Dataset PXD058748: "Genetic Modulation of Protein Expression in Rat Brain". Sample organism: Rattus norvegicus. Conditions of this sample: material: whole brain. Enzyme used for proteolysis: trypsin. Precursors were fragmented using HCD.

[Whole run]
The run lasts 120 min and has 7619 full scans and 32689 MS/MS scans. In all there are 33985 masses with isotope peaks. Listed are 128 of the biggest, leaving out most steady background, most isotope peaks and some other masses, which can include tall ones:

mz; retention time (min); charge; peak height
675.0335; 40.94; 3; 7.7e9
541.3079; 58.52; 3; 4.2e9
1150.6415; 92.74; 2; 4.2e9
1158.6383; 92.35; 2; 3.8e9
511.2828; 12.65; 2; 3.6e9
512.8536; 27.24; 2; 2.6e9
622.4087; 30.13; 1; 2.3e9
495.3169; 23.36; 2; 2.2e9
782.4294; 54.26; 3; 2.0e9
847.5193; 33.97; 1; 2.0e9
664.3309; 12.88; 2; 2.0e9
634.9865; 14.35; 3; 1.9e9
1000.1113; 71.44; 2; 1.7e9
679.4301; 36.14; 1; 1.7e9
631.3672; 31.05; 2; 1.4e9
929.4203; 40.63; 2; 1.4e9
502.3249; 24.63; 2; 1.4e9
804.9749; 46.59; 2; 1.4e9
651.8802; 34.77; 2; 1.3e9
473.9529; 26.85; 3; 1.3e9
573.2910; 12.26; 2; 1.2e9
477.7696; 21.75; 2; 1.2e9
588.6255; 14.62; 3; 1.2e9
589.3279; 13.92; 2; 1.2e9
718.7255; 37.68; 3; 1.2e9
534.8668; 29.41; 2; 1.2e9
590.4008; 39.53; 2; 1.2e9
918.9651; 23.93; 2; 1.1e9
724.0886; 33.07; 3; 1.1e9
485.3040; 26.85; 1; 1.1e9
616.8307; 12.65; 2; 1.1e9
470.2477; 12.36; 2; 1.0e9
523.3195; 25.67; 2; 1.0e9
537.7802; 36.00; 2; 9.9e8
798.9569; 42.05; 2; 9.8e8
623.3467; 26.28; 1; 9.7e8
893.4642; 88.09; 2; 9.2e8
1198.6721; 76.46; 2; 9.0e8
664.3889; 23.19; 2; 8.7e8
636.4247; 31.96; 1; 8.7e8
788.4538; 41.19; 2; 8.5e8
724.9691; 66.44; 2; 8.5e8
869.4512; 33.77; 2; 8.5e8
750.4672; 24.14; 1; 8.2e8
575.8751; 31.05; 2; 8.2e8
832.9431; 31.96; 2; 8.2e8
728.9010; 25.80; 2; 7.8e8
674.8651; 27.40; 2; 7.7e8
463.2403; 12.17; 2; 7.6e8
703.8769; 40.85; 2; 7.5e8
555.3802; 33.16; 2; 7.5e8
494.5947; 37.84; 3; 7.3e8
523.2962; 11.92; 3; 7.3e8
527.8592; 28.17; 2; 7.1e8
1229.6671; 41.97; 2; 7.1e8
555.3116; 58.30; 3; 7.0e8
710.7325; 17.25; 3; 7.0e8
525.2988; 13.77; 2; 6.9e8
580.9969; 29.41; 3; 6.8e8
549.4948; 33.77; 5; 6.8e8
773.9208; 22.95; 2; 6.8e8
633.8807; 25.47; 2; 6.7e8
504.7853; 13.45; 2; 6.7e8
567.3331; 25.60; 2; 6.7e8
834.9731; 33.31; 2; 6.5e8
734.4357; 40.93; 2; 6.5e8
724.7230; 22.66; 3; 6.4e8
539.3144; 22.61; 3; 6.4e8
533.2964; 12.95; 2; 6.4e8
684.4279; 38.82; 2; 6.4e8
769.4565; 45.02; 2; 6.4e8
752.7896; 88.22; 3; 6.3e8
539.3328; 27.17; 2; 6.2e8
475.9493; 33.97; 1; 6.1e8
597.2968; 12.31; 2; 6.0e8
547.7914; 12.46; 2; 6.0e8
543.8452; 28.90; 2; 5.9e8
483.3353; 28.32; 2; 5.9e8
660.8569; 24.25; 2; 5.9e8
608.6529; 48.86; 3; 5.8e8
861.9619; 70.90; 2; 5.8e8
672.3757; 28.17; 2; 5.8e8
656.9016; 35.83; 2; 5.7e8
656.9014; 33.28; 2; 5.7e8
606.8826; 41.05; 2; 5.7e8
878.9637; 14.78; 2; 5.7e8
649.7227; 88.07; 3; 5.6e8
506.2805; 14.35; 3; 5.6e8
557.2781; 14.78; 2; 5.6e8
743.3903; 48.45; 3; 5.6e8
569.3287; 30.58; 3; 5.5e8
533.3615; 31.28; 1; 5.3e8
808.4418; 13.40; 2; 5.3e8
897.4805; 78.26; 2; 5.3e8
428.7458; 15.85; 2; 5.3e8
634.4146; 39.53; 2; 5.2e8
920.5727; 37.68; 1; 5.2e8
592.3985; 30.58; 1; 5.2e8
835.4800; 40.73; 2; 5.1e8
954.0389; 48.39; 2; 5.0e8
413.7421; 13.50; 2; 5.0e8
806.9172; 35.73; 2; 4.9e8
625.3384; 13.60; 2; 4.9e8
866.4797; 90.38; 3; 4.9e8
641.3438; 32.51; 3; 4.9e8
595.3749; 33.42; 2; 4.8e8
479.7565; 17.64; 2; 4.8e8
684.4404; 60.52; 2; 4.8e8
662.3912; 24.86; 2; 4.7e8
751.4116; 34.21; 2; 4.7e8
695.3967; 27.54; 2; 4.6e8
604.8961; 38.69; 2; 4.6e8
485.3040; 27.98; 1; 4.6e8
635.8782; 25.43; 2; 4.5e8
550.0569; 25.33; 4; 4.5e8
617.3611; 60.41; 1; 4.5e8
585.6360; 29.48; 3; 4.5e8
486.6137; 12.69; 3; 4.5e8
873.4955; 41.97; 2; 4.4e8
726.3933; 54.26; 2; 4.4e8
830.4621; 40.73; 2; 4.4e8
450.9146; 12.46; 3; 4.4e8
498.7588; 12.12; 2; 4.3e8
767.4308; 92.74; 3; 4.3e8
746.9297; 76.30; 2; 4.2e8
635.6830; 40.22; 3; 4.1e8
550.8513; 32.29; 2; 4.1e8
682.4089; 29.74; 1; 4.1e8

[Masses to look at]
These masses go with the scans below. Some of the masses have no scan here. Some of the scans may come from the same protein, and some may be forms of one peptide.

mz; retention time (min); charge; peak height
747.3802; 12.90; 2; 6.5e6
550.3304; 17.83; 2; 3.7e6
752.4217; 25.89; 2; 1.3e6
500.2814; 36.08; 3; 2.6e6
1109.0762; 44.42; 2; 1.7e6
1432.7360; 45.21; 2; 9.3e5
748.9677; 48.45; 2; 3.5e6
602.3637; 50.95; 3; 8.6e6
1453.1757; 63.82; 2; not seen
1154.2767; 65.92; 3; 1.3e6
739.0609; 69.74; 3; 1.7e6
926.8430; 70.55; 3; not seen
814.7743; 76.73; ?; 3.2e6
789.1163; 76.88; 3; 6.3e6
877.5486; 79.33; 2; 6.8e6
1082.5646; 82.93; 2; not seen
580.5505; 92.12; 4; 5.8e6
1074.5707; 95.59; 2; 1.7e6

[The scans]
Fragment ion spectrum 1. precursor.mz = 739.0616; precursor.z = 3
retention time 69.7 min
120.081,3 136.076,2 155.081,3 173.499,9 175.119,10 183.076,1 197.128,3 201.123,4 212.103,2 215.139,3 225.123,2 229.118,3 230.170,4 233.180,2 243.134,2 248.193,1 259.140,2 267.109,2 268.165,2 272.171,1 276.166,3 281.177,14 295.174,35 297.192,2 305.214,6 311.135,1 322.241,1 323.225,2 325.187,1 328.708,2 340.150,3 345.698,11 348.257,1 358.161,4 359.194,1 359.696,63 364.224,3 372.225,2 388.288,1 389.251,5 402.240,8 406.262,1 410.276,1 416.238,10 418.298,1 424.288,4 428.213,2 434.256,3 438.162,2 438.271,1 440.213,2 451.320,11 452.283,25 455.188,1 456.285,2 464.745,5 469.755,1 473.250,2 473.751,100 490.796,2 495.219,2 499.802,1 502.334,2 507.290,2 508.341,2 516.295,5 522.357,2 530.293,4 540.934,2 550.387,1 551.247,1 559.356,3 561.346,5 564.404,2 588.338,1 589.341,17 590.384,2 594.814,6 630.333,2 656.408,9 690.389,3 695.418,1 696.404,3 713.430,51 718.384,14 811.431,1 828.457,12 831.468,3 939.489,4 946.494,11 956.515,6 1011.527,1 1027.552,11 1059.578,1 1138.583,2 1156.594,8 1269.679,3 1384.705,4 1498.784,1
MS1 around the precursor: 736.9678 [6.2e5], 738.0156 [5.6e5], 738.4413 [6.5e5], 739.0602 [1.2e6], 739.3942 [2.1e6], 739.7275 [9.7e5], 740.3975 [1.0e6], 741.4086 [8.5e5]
Fragment assignments: 175.119 y1+ +R, 276.166 y2+ +T, 389.251 y3+ +L, 502.334 y4+ +L, 559.356 y5+ +G, 656.408 y6+ +P, 328.708 y6++, 713.430 y7+ +G, 828.457 y8+ +D, 956.515 y9+ +Q, 1027.552 y10+ +A, 1156.594 y11+ +E, 1269.679 y12+ +I, 1384.705 y13+ +D, 452.283 b1+ +[+304.2071]-F, 589.341 b2+ +H, 295.174 b2++, 718.384 b3+ +E, 359.696 b3++, 831.468 b4+ +I, 416.238 b4++, 946.494 b5+ +D, 473.751 b5++, 1059.578 b6+ +I, 530.293 b6++, 594.814 b7++ +E, 630.333 b8++ +A, 259.140 y2-NH3+, 372.225 y3-NH3+, 695.418 y7-H2O+, 696.404 y7-NH3+, 811.431 y8-NH3+, 939.489 y9-NH3+, 469.755 y9-H2O++, 1138.583 y11-H2O+, 464.745 b5-H2O++, 424.288 a1+, 561.346 a2+, 690.389 a3+, 155.081 internal GP, 197.128 internal LT-H2O, 201.123 internal ID-CO, 212.103 internal GPG, 215.139 internal LT, 225.123 internal EI-H2O, 229.118 internal ID, 243.134 internal EI, 267.109 internal HE, 268.165 internal PGL, 325.187 internal GPGL, 340.150 internal EID-H2O, 358.161 internal EID, 495.219 internal HEID, 120.081 immonium F, 305.214 intact tag
Assignment: [+304.2071]-FHEIDIEAQDGPGLLTR - confident, 99%

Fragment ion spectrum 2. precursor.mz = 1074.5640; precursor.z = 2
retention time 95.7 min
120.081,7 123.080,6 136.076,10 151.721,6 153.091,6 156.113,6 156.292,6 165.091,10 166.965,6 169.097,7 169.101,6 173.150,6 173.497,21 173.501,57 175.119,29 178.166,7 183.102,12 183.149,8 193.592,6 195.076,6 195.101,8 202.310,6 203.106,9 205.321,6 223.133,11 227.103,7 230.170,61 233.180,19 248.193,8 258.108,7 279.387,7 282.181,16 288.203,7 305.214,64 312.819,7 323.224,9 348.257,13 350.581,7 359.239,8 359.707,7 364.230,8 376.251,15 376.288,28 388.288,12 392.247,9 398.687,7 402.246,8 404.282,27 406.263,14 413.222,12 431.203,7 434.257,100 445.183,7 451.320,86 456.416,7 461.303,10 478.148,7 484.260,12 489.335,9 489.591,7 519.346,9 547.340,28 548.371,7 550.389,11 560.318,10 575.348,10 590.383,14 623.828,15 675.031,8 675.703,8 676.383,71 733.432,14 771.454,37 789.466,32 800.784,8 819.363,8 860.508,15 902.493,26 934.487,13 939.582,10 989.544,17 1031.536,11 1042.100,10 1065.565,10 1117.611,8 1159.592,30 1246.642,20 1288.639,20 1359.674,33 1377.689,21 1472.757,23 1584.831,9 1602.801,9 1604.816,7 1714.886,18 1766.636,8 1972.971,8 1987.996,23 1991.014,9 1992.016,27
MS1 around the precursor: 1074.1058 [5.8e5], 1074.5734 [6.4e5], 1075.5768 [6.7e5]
Fragment assignments: 175.119 y1+ +R, 288.203 y2+ +L, 359.239 y3+ +A, 771.454 y7+, 902.493 y8+ +M, 1031.536 y9+ +E, 1159.592 y10+ +Q, 1288.639 y11+ +E, 1359.674 y12+ +A, 1472.757 y13+ +I, 1714.886 y15+ +IE, 434.257 b1+ +[+304.2071]-E, 547.340 b2+ +I, 676.383 b3+ +E, 789.466 b4+ +I, 860.508 b5+ +A, 989.544 b6+ +E, 1117.611 b7+ +Q, 1246.642 b8+ +E, 1377.689 b9+ +M, 406.263 a1+, 519.346 a2+, 1065.565 precursor-H2O++, 282.181 internal PAL, 413.222 internal MPAL, 484.260 internal PALMA, 305.214 intact tag
Assignment: [+304.2071]-EIEIAEQEMPALMALR - probable, 90%

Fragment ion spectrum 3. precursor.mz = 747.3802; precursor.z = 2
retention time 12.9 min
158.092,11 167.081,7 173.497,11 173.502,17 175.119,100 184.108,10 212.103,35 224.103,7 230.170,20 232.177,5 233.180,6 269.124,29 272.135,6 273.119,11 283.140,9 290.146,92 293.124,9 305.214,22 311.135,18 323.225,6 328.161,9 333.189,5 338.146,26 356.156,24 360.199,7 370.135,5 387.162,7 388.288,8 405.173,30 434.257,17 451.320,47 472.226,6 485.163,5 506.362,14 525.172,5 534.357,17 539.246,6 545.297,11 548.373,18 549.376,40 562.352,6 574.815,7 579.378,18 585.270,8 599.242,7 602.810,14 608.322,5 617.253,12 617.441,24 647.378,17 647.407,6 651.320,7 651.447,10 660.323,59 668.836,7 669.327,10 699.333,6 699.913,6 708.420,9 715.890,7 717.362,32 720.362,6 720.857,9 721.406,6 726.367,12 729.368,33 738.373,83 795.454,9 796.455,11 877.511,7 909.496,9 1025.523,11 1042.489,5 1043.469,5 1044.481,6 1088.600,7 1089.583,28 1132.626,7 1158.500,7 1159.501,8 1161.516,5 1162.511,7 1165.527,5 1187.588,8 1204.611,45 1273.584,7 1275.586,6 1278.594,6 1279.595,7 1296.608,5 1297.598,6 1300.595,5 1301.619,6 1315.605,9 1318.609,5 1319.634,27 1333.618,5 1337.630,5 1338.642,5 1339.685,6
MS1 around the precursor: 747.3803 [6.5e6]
Fragment assignments: 175.119 y1+ +R, 290.146 y2+ +D, 405.173 y3+ +D, 617.253 y5+ +PD, 434.257 b1+ +[+304.2071]-E, 608.322 b3+ +SS, 721.406 b4+ +L, 877.511 b5+ +R, 1089.583 b7+ +PD, 545.297 b7++, 1204.611 b8+ +D, 602.810 b8++, 1319.634 b9+ +D, 660.323 b9++, 158.092 y1-NH3+, 272.135 y2-H2O+, 273.119 y2-NH3+, 387.162 y3-H2O+, 599.242 y5-H2O+, 1042.489 y9-H2O+, 1043.469 y9-NH3+, 1187.588 b8-NH3+, 1301.619 b9-H2O+, 651.320 b9-H2O++, 738.373 precursor-H2O++, 305.214 intact tag, 1044.481 y9-NH3+ 13C
Assignment: [+304.2071]-ESSLRPDDDR - confident, 99%

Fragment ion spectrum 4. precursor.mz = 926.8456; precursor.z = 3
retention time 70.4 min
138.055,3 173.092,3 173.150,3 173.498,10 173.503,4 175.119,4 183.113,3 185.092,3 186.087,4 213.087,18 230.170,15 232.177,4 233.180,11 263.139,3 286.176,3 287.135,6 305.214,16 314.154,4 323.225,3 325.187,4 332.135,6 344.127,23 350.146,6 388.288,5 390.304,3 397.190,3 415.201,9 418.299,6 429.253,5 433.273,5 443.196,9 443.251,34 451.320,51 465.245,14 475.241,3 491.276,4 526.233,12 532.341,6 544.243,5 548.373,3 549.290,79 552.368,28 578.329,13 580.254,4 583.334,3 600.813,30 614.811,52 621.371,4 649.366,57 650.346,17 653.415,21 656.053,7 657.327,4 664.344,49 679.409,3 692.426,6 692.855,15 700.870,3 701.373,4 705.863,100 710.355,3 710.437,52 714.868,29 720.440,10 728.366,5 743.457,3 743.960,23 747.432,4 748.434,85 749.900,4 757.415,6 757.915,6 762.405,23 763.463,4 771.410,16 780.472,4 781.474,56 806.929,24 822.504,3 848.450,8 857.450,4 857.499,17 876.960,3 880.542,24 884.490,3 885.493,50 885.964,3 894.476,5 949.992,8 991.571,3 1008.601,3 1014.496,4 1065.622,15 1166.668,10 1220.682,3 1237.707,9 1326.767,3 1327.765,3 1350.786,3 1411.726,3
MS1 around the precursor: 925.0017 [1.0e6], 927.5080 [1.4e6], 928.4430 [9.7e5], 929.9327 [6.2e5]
Fragment assignments: 451.320 y1+ +K[+304.2071], 552.368 y2+ +T, 653.415 y3+ +T, 710.437 y4+ +G, 781.474 y5+ +A, 880.542 y6+ +V, 1008.601 y7+ +Q, 1065.622 y8+ +G, 1166.668 y9+ +T, 1237.707 y10+ +A, 1350.786 y11+ +I, 465.245 b1+ +[+304.2071]-C[+57.0215], 578.329 b2+ +L, 649.366 b3+ +A, 748.434 b4+ +V, 885.493 b5+ +H, 443.251 b5++, 549.290 b7++ +PD, 614.811 b8++ +M, 664.344 b9++ +V, 714.868 b10++ +T, 771.410 b11++ +I, 806.929 b12++ +A, 857.450 b13++ +T, 885.964 b14++ +G, 949.992 b15++ +Q, 692.426 y4-H2O+, 763.463 y5-H2O+, 991.571 y7-NH3+, 1220.682 y10-NH3+, 705.863 b10-H2O++, 762.405 b11-H2O++, 848.450 b13-H2O++, 876.960 b14-H2O++, 621.371 a3+, 720.440 a4+, 857.499 a5+, 173.092 internal AT, 185.092 internal PD-CO, 186.087 internal GQ, 213.087 internal PD, 286.176 internal TIA, 287.135 internal TGQ, 344.127 internal PDM, 350.146 internal HPD, 443.196 internal PDMV, 544.243 internal PDMVT, 657.327 internal PDMVTI, 305.214 intact tag
Assignment: [+304.2071]-C[+57.0215]LAVHPDMVTIATGQVAGTTK[+304.2071] - confident, 99%

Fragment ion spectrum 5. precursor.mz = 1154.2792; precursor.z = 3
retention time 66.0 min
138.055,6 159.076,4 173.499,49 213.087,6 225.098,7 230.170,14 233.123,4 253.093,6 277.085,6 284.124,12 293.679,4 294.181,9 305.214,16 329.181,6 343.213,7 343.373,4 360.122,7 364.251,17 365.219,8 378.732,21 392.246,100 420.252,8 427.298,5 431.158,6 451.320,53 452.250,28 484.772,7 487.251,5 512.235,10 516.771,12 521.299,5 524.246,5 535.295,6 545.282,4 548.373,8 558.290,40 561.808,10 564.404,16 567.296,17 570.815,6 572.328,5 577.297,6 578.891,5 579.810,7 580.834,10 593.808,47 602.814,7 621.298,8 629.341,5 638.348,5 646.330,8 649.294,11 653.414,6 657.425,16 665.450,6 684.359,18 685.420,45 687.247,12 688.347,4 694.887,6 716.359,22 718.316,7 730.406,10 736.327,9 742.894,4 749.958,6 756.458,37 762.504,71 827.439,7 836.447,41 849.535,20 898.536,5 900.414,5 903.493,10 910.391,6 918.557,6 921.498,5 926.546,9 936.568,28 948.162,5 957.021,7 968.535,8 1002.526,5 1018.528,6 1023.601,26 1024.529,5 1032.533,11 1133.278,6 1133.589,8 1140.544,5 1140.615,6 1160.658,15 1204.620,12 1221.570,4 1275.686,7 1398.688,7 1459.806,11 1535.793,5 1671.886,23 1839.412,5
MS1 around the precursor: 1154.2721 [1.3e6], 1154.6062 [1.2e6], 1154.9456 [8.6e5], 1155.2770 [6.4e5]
Fragment assignments: 451.320 y1+ +K[+304.2071], 564.404 y2+ +L, 665.450 y3+ +T, 762.504 y4+ +P, 849.535 y5+ +S, 936.568 y6+ +S, 1023.601 y7+ +S, 1160.658 y8+ +H, 580.834 y8++, 1275.686 y9+ +D, 638.348 y9++, 694.887 y10++ +L, 1459.806 y11+ +A, 730.406 y11++, 1671.886 y13+ +PD, 836.447 y13++, 921.498 y15++ +AV, 957.021 y16++ +A, 392.246 b1+ +[+304.2071]-S, 685.420 b4+ +PPV, 756.458 b5+ +A, 903.493 b6+ +M[+15.9949], 1032.533 b7+ +E, 1133.589 b8+ +T, 1204.620 b9+ +A, 1398.688 b26++, 918.557 y6-H2O+, 629.341 y9-H2O++, 827.439 y13-H2O++, 968.535 b7-CH4SO+, 1140.615 b9-CH4SO+, 364.251 a1+, 657.425 a4+, 159.076 internal AS, 213.087 internal PD, 225.098 internal HS, 253.093 internal DH, 277.085 internal M[+15.9949]E, 284.124 internal PDA, 294.181 internal PPV, 329.181 internal TGVA, 365.219 internal PPVA, 512.235 internal PDALD, 649.294 internal PDALDH, 305.214 intact tag
Assignment: [+304.2071]-SPPVAM[+15.9949]ETASTGVAAVPDALDHSSSPTLK[+304.2071] - confident, 99%

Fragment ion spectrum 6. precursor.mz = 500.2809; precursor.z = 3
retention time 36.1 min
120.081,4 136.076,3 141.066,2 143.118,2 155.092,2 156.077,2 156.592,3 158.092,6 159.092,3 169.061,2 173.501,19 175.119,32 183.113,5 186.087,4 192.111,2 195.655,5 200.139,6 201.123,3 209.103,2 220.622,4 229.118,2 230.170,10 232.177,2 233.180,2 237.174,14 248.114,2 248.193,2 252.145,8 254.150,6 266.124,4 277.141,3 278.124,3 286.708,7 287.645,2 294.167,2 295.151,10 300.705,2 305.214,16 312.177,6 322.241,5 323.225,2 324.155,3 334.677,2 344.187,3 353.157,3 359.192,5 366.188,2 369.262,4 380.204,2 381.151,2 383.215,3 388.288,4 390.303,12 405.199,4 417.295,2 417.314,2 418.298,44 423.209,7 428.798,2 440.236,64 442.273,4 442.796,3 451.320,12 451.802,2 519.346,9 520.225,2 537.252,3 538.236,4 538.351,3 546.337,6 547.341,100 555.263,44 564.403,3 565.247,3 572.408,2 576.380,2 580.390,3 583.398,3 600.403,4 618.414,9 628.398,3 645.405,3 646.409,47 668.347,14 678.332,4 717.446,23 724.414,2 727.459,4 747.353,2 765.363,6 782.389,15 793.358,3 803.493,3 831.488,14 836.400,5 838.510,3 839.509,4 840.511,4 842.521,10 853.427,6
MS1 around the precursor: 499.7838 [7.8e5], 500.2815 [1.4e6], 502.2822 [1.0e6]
Fragment assignments: 175.119 y1+ +R, 312.177 y2+ +H, 156.592 y2++, 383.215 y3+ +A, 192.111 y3++, 440.236 y4+ +G, 220.622 y4++, 555.263 y5+ +D, 668.347 y6+ +L, 334.677 y6++, 782.389 y7+ +N, 853.427 y8+ +A, 418.298 b1+ +[+304.2071]-I, 547.341 b2+ +E, 646.409 b3+ +V, 717.446 b4+ +A, 831.488 b5+ +N, 158.092 y1-NH3+, 294.167 y2-H2O+, 295.151 y2-NH3+, 366.188 y3-NH3+, 423.209 y4-NH3+, 537.252 y5-H2O+, 538.236 y5-NH3+, 765.363 y7-NH3+, 836.400 y8-NH3+, 628.398 b3-H2O+, 390.303 a1+, 519.346 a2+, 618.414 a3+, 803.493 a5+, 186.087 internal AN, 201.123 internal EV-CO, 209.103 internal AH, 229.118 internal EV, 266.124 internal GAH, 381.151 internal DGAH, 305.214 intact tag
Assignment: [+304.2071]-IEVANLDGAHR - confident, 99%

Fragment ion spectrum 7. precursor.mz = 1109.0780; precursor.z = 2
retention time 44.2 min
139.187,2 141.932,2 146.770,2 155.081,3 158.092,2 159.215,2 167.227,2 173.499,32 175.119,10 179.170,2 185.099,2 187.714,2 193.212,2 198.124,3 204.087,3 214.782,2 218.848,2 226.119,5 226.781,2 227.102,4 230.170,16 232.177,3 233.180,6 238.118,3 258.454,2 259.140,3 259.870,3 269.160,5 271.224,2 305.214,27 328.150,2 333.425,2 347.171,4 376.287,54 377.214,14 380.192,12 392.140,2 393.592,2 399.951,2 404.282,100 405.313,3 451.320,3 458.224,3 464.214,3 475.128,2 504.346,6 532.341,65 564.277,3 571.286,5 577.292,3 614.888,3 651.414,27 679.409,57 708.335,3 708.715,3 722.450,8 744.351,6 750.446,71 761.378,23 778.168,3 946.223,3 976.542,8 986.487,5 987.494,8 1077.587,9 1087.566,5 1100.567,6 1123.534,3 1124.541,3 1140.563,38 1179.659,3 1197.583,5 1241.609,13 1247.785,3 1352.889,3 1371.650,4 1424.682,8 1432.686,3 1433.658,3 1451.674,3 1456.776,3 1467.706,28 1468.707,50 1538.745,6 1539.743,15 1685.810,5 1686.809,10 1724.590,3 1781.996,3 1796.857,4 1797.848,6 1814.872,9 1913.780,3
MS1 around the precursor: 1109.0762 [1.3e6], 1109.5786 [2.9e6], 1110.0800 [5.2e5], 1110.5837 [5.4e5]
Fragment assignments: 175.119 y1+ +R, 377.214 y3+ +TT, 577.292 y5+ +AE, 761.378 y7+ +PS, 986.487 y9+ +PQ, 1140.563 y11+ +PG, 1241.609 y12+ +T, 1467.706 y14+ +PE, 1538.745 y15+ +A, 1685.810 y16+ +F, 404.282 b1+ +[+304.2071]-V, 532.341 b2+ +Q, 679.409 b3+ +F, 750.446 b4+ +A, 976.542 b6+ +PE, 1077.587 b7+ +T, 1456.776 b11+, 158.092 y1-NH3+, 259.140 y2-NH3+, 744.351 y7-NH3+, 1123.534 y11-NH3+, 1796.857 y17-NH3+, 376.287 a1+, 504.346 a2+, 651.414 a3+, 722.450 a4+, 1100.567 precursor-NH3++, 155.081 internal PG, 198.124 internal PQ-CO, 226.119 internal PQ, 227.102 internal PE, 328.150 internal PET, 347.171 internal QFA, 380.192 internal PGPQ, 564.277 internal PGPQPS, 305.214 intact tag, 1124.541 y11-NH3+ 13C, 1468.707 y14+ 13C, 1686.809 y16+ 13C, 1797.848 y17-NH3+ 13C
Assignment: [+304.2071]-VQFAPETPGPQPSAETTR - confident, 99%

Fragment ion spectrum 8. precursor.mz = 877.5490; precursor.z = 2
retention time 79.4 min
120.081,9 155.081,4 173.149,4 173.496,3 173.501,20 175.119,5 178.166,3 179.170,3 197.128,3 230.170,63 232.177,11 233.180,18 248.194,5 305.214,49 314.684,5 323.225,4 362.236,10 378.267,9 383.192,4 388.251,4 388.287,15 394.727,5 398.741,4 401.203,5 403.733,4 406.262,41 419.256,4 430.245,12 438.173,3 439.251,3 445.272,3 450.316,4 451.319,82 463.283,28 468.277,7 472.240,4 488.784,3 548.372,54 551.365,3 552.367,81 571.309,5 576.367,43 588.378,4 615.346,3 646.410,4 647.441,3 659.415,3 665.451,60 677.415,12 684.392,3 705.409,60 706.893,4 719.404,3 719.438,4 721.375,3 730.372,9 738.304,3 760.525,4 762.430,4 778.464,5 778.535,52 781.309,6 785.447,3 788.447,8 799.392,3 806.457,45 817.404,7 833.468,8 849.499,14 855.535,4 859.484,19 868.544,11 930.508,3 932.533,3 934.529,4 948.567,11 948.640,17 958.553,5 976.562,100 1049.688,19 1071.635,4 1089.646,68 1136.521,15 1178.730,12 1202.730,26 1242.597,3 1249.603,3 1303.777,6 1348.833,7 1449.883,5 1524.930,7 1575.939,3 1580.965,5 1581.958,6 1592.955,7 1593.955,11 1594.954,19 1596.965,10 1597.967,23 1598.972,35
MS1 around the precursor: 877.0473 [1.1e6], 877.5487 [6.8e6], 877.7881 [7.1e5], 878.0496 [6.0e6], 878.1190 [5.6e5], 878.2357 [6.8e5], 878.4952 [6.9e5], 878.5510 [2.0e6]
Fragment assignments: 451.319 y1+ +K[+304.2071], 552.367 y2+ +T, 665.451 y3+ +L, 778.535 y4+ +L, 948.640 y6+ +AV, 1049.688 y7+ +T, 1178.730 y8+ +E, 646.410 y9++ +L, 1348.833 y10+ +G, 406.262 b1+ +[+304.2071]-T, 463.283 b2+ +G, 576.367 b3+ +L, 705.409 b4+ +E, 806.457 b5+ +T, 976.562 b7+ +AV, 1089.646 b8+ +L, 1202.730 b9+ +L, 1303.777 b10+ +T, 647.441 y3-H2O+, 760.525 y4-H2O+, 445.272 b2-H2O+, 788.447 b5-H2O+, 859.484 b6-H2O+, 958.553 b7-H2O+, 1071.635 b8-H2O+, 378.267 a1+, 548.372 a3+, 677.415 a4+, 778.464 a5+, 948.567 a7+, 868.544 precursor-H2O++, 401.203 internal GLET, 305.214 intact tag
Assignment: [+304.2071]-TGLETAVLLTK[+304.2071] - confident, 99%

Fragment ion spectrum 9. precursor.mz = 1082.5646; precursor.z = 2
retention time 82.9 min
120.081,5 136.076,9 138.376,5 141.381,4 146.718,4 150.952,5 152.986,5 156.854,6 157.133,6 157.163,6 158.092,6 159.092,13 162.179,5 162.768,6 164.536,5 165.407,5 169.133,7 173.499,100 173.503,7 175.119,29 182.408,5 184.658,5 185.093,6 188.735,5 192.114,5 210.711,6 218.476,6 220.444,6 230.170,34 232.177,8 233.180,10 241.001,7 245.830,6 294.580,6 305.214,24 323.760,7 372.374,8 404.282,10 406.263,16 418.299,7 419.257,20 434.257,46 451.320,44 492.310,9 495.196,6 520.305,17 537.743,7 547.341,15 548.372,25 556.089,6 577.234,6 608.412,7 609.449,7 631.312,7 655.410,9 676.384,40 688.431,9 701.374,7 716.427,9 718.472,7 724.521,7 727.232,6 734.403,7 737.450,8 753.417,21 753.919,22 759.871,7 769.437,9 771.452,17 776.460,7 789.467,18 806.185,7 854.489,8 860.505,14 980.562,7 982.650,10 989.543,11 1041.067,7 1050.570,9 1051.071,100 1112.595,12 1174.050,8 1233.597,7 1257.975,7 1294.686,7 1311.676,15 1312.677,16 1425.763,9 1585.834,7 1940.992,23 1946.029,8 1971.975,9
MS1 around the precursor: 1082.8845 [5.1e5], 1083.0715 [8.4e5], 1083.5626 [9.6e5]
Against scan 2, this peptide measures about 16.00 Da heavier. Shared peaks include scan 2's b1+, b2+, b3+, b4+, b5+, b6+, y1+ and y7+.
Fragment assignments: 175.119 y1+ +R, 771.452 y7+, 434.257 b1+ +[+304.2071]-E, 547.341 b2+ +I, 676.384 b3+ +E, 789.467 b4+ +I, 860.505 b5+ +A, 989.543 b6+ +E, 158.092 y1-NH3+, 854.489 y8-CH4SO+, 1311.676 y12-CH4SO+, 406.263 a1+, 1050.570 precursor-CH4SO++, 305.214 intact tag, 1312.677 y12-CH4SO+ 13C
Assignment: [+304.2071]-EIEIAEQEM[+15.9949]PALMALR - probable, 90%; alternatively [+304.2071]-EIEIAEQEMPALM[+15.9949]ALR - unlikely, 10%

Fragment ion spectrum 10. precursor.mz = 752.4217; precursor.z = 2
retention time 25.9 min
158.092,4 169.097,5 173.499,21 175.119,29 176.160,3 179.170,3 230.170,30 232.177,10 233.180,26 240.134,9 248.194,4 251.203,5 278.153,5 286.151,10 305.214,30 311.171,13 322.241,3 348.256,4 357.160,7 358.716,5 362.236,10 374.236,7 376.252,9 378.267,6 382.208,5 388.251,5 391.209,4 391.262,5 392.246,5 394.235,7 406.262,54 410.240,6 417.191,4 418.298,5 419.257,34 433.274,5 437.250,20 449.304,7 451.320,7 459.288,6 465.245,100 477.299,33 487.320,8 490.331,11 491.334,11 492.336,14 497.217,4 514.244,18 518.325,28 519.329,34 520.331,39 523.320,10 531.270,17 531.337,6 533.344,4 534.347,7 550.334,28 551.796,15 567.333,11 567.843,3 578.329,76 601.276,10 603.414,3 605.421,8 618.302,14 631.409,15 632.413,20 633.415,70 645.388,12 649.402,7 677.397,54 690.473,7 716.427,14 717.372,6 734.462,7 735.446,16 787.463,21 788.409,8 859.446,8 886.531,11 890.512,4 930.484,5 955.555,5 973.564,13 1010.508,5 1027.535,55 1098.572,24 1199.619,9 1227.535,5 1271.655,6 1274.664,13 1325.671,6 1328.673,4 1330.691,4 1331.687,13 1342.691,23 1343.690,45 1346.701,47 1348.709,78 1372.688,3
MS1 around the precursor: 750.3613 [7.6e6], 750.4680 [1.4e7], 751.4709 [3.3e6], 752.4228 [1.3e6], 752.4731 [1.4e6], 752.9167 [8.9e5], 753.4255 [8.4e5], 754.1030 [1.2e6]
Fragment assignments: 175.119 y1+ +R, 531.270 y4+ +PMQ, 618.302 y5+ +S, 717.372 y6+ +V, 788.409 y7+ +A, 859.446 y8+ +A, 930.484 y9+ +A, 1027.535 y10+ +P, 1098.572 y11+ +A, 406.262 b1+ +[+304.2071]-T, 477.299 b2+ +A, 645.388 b4+ +PA, 716.427 b5+ +A, 787.463 b6+ +A, 886.531 b7+ +V, 973.564 b8+ +S, 158.092 y1-NH3+, 286.151 y2-NH3+, 417.191 y3-NH3+, 514.244 y4-NH3+, 601.276 y5-NH3+, 1010.508 y10-NH3+, 459.288 b2-H2O+, 955.555 b8-H2O+, 378.267 a1+, 449.304 a2+, 240.134 internal APA, 311.171 internal APAA, 357.160 internal PMQ, 410.240 internal PAAAV, 305.214 intact tag
Assignment: [+304.2071]-TAPAAAVSPMQR - probable, 90%

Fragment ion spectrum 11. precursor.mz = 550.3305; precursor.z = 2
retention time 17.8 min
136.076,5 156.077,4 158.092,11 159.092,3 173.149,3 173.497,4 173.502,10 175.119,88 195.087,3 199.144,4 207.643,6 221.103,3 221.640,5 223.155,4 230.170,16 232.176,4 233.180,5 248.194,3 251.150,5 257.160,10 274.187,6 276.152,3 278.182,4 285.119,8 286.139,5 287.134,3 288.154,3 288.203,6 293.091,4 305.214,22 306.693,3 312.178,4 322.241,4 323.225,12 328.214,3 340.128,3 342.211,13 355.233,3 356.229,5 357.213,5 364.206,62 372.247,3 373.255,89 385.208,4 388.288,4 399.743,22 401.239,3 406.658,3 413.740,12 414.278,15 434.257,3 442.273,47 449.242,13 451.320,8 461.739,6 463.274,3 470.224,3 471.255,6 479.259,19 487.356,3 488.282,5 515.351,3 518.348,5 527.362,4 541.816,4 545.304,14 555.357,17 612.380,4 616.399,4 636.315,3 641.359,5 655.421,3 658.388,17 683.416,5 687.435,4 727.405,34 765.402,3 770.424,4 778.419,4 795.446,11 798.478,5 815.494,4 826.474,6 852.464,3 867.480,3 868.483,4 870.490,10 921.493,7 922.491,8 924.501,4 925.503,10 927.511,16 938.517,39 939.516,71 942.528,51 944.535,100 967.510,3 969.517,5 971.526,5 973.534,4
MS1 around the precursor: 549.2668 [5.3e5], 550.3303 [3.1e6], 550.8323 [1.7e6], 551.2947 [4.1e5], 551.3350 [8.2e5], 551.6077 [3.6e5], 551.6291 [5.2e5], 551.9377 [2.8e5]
Fragment assignments: 175.119 y1+ +R, 274.187 y2+ +V, 373.255 y3+ +V, 488.282 y4+ +D, 545.304 y5+ +G, 658.388 y6+ +I, 442.273 b1+ +[+304.2071]-H, 555.357 b2+ +I, 612.380 b3+ +G, 727.405 b4+ +D, 364.206 b4++, 826.474 b5+ +V, 413.740 b5++, 463.274 b6++ +V, 158.092 y1-NH3+, 257.160 y2-NH3+, 356.229 y3-NH3+, 471.255 y4-NH3+, 641.359 y6-NH3+, 414.278 a1+, 527.362 a2+, 798.478 a5+, 541.816 precursor-NH3++, 199.144 internal VV, 286.139 internal IGD, 385.208 internal IGDV, 305.214 intact tag
Assignment: [+304.2071]-HIGDVVR - likely, 80%; alternatively something else - unlikely, 20%

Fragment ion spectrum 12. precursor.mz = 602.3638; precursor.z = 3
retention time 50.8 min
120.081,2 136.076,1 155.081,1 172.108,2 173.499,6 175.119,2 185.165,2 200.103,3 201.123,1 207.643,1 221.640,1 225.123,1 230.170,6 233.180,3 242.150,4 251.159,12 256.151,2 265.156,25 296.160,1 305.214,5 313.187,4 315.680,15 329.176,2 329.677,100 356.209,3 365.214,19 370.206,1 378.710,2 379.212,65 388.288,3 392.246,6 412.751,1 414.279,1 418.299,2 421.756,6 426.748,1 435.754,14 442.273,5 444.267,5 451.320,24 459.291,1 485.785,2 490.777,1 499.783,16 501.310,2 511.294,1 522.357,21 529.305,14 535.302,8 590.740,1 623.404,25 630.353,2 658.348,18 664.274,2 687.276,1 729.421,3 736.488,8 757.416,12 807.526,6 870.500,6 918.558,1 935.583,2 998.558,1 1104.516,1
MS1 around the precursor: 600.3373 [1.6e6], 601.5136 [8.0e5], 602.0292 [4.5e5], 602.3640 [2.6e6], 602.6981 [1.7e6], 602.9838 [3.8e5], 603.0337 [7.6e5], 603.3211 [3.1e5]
Fragment assignments: 451.320 y1+ +K[+304.2071], 522.357 y2+ +A, 623.404 y3+ +T, 736.488 y4+ +L, 807.526 y5+ +A, 935.583 y6+ +Q, 392.246 b1+ +[+304.2071]-S, 529.305 b2+ +H, 265.156 b2++, 658.348 b3+ +E, 329.677 b3++, 757.416 b4+ +V, 379.212 b4++, 870.500 b5+ +I, 435.754 b5++, 998.558 b6+ +Q, 499.783 b6++, 535.302 b7++ +A, 918.558 y6-NH3+, 459.291 y6-H2O++, 511.294 b2-H2O+, 256.151 b2-H2O++, 370.206 b4-H2O++, 426.748 b5-H2O++, 490.777 b6-H2O++, 501.310 a2+, 630.353 a3+, 729.421 a4+, 172.108 internal QA-CO, 200.103 internal QA, 242.150 internal IQ, 313.187 internal IQA, 305.214 intact tag
Assignment: [+304.2071]-SHEVIQALTAK[+304.2071] - confident, 99%

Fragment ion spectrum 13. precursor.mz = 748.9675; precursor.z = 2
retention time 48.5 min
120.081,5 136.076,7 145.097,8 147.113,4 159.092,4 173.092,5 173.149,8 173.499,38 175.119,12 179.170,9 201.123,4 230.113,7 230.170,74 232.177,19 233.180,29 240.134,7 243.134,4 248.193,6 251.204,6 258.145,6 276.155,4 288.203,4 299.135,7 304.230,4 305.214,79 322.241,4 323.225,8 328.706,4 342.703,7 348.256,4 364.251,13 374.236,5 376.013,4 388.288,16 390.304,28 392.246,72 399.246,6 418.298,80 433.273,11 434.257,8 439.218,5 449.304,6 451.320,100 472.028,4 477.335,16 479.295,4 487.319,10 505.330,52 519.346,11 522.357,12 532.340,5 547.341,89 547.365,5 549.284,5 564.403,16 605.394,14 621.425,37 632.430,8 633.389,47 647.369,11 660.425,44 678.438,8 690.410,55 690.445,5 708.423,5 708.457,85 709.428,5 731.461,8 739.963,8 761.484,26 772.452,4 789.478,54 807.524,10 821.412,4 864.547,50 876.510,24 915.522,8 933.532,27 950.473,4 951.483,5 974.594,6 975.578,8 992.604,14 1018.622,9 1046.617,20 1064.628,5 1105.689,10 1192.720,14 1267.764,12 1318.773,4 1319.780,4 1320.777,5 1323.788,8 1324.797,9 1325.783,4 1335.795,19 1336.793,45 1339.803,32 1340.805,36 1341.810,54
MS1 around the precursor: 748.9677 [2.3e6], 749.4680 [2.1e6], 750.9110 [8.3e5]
Fragment assignments: 451.320 y1+ +K[+304.2071], 564.403 y2+ +L, 621.425 y3+ +G, 708.457 y4+ +S, 807.524 y5+ +V, 864.547 y6+ +G, 992.604 y7+ +Q, 1105.689 y8+ +L, 392.246 b1+ +[+304.2071]-S, 505.330 b2+ +L, 633.389 b3+ +Q, 690.410 b4+ +G, 789.478 b5+ +V, 876.510 b6+ +S, 933.532 b7+ +G, 1046.617 b8+ +L, 690.445 y4-H2O+, 974.594 y7-H2O+, 975.578 y7-NH3+, 487.319 b2-H2O+, 772.452 b5-NH3+, 915.522 b7-H2O+, 364.251 a1+, 477.335 a2+, 605.394 a3+, 761.484 a5+, 1018.622 a8+, 739.963 precursor-H2O++, 240.134 internal SGL-H2O, 258.145 internal SGL, 305.214 intact tag
Assignment: [+304.2071]-SLQGVSGLK[+304.2071] - confident, 99%

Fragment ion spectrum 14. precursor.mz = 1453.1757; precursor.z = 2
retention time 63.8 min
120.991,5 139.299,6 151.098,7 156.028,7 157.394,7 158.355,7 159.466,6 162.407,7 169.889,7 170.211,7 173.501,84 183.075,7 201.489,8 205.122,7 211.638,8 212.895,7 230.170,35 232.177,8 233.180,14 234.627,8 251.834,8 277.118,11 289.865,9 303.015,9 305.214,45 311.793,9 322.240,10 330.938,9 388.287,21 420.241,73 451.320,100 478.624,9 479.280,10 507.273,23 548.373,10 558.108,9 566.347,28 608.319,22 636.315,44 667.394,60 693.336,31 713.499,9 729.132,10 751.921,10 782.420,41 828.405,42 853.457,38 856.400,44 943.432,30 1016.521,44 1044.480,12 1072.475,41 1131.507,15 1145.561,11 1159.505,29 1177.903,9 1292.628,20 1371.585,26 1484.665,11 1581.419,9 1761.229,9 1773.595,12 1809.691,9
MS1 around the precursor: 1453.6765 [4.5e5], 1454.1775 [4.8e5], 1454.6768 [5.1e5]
Fragment assignments: 451.320 y1+ +K[+304.2071], 566.347 y2+ +D, 667.394 y3+ +T, 782.420 y4+ +D, 853.457 y5+ +A, 1016.521 y6+ +Y, 1145.561 y7+ +E, 1292.628 y8+ +F, 420.241 b1+ +[+304.2071]-D, 507.273 b2+ +S, 636.315 b3+ +E, 693.336 b4+ +G, 856.400 b5+ +Y, 943.432 b6+ +S, 1072.475 b7+ +E, 1159.505 b8+ +S, 1371.585 b10+ +PD, 1484.665 b11+ +L, 479.280 a2+, 608.319 a3+, 828.405 a5+, 1044.480 a7+, 1131.507 a8+, 277.118 internal EF, 305.214 intact tag
Assignment: [+304.2071]-DSEGYSESPDLEFEYADTDK[+304.2071] - confident, 99%

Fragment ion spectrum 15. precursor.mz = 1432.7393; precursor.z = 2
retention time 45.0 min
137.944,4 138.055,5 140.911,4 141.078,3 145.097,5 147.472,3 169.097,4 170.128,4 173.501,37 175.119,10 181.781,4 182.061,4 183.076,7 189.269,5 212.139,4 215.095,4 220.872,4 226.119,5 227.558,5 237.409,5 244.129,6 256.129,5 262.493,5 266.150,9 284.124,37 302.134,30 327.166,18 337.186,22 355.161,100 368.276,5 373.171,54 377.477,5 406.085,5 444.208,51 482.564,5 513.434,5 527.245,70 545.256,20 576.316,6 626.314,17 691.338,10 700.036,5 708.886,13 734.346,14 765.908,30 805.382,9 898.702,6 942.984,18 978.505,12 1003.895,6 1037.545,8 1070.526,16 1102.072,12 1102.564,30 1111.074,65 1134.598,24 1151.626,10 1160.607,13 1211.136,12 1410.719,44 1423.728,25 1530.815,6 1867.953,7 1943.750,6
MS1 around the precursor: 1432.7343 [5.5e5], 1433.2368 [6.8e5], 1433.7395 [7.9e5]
Fragment assignments: 175.119 y1+ +R, 1151.626 y10+, 1530.815 y15+, 765.908 y15++, 942.984 y19++, 978.505 y20++ +A, 1111.074 y23++ +PPA, 1160.607 y24++ +V, 1211.136 y25++ +T, 302.134 b3+ +[+42.0106]-SAT, 373.171 b4+ +A, 444.208 b5+ +A, 545.256 b6+ +T, 1037.545 y9-NH3+, 1134.598 y10-NH3+, 1867.953 y19-NH3+, 1102.072 y23-H2O++, 1102.564 y23-NH3++, 183.076 b2-H2O+, 284.124 b3-H2O+, 355.161 b4-H2O+, 527.245 b6-H2O+, 626.314 b7-H2O+, 1423.728 precursor-H2O++, 169.097 internal PA, 226.119 internal PAG, 244.129 internal ATA, 266.150 internal PPA, 337.186 internal PPAA
Assignment: [+42.0106]-SATAATVPPAAPAGEGGPPAPPPNLTSNRR - probable, 90%

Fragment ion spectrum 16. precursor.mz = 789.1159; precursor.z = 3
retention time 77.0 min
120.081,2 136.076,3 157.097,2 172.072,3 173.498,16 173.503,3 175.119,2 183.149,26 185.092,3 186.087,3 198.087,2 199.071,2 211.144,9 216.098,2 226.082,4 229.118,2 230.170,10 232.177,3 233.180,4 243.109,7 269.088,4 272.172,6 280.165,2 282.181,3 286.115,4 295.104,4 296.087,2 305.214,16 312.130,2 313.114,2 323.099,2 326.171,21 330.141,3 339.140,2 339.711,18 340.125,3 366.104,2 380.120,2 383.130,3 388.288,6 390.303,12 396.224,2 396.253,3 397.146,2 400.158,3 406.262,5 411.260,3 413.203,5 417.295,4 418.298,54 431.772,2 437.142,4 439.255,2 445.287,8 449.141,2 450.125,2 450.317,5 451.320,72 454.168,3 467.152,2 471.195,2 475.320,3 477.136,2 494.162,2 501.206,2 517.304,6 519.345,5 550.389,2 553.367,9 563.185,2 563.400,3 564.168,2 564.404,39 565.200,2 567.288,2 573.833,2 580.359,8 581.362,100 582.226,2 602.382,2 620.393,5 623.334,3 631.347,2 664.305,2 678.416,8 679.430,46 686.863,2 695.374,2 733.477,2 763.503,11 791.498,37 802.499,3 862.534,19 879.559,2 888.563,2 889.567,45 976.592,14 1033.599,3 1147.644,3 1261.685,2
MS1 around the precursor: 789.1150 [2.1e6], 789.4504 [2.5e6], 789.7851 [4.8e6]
Fragment assignments: 451.320 y1+ +K[+304.2071], 564.404 y2+ +I, 679.430 y3+ +D, 889.567 y5+ +PI, 445.287 y5++, 418.298 b1+ +[+304.2071]-L, 581.362 b2+ +Y, 678.416 b3+ +P, 791.498 b4+ +I, 862.534 b5+ +A, 1033.599 b7+ +NG, 1147.644 b8+ +N, 1261.685 b9+ +N, 390.303 a1+, 553.367 a2+, 763.503 a4+, 157.097 internal SP-CO, 172.072 internal NG, 183.149 internal PI-CO, 185.092 internal SP, 186.087 internal AN, 198.087 internal QS-H2O, 211.144 internal PI, 216.098 internal QS, 229.118 internal ID, 243.109 internal NQ, 282.181 internal PIA, 286.115 internal NGN, 312.130 internal NQS-H2O, 326.171 internal PID, 330.141 internal NQS, 396.224 internal PIAN, 400.158 internal NGNN, 413.203 internal SPID, 439.255 internal PIDI, 567.288 internal PIANGN, 136.076 immonium Y, 305.214 intact tag
Assignment: [+304.2071]-LYPIANGNNQSPIDIK[+304.2071] - confident, 99%

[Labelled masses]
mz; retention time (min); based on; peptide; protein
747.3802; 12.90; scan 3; [+304.2071]-ESSLRPDDDR; Eif3a
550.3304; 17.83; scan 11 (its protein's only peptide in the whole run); [+304.2071]-HIGDVVR (uncertain); Rab34, if the peptide is right (rests on one peptide)
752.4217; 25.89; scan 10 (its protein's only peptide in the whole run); [+304.2071]-TAPAAAVSPMQR; Specc1 (rests on one peptide)
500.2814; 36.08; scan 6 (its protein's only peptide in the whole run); [+304.2071]-IEVANLDGAHR; Lrp4 (rests on one peptide)
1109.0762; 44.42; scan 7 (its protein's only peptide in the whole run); [+304.2071]-VQFAPETPGPQPSAETTR; Arrb2 (rests on one peptide)
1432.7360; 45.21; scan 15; [+42.0106]-SATAATVPPAAPAGEGGPPAPPPNLTSNRR; Vamp2
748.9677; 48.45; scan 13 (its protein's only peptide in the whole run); [+304.2071]-SLQGVSGLK[+304.2071]; Sptlc1 (rests on one peptide)
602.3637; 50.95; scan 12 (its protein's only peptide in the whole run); [+304.2071]-SHEVIQALTAK[+304.2071]; Amdhd2 (rests on one peptide)
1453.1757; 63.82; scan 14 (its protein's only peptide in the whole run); [+304.2071]-DSEGYSESPDLEFEYADTDK[+304.2071]; Strip1 (rests on one peptide)
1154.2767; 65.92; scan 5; [+304.2071]-SPPVAM[+15.9949]ETASTGVAAVPDALDHSSSPTLK[+304.2071]; Rtn1
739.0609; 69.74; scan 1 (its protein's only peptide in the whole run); [+304.2071]-FHEIDIEAQDGPGLLTR; Pcdhga2 (rests on one peptide)
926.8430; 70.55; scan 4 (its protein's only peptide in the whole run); [+304.2071]-C[+57.0215]LAVHPDMVTIATGQVAGTTK[+304.2071]; Eml2 (rests on one peptide)
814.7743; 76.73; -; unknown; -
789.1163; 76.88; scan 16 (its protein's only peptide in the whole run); [+304.2071]-LYPIANGNNQSPIDIK[+304.2071]; Ca1 (rests on one peptide)
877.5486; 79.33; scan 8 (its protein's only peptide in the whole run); [+304.2071]-TGLETAVLLTK[+304.2071]; Gdpd2 (rests on one peptide)
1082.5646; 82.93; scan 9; [+304.2071]-EIEIAEQEM[+15.9949]PALMALR (site uncertain); Ahcyl2
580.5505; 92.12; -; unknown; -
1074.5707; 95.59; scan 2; [+304.2071]-EIEIAEQEMPALMALR; Ahcyl2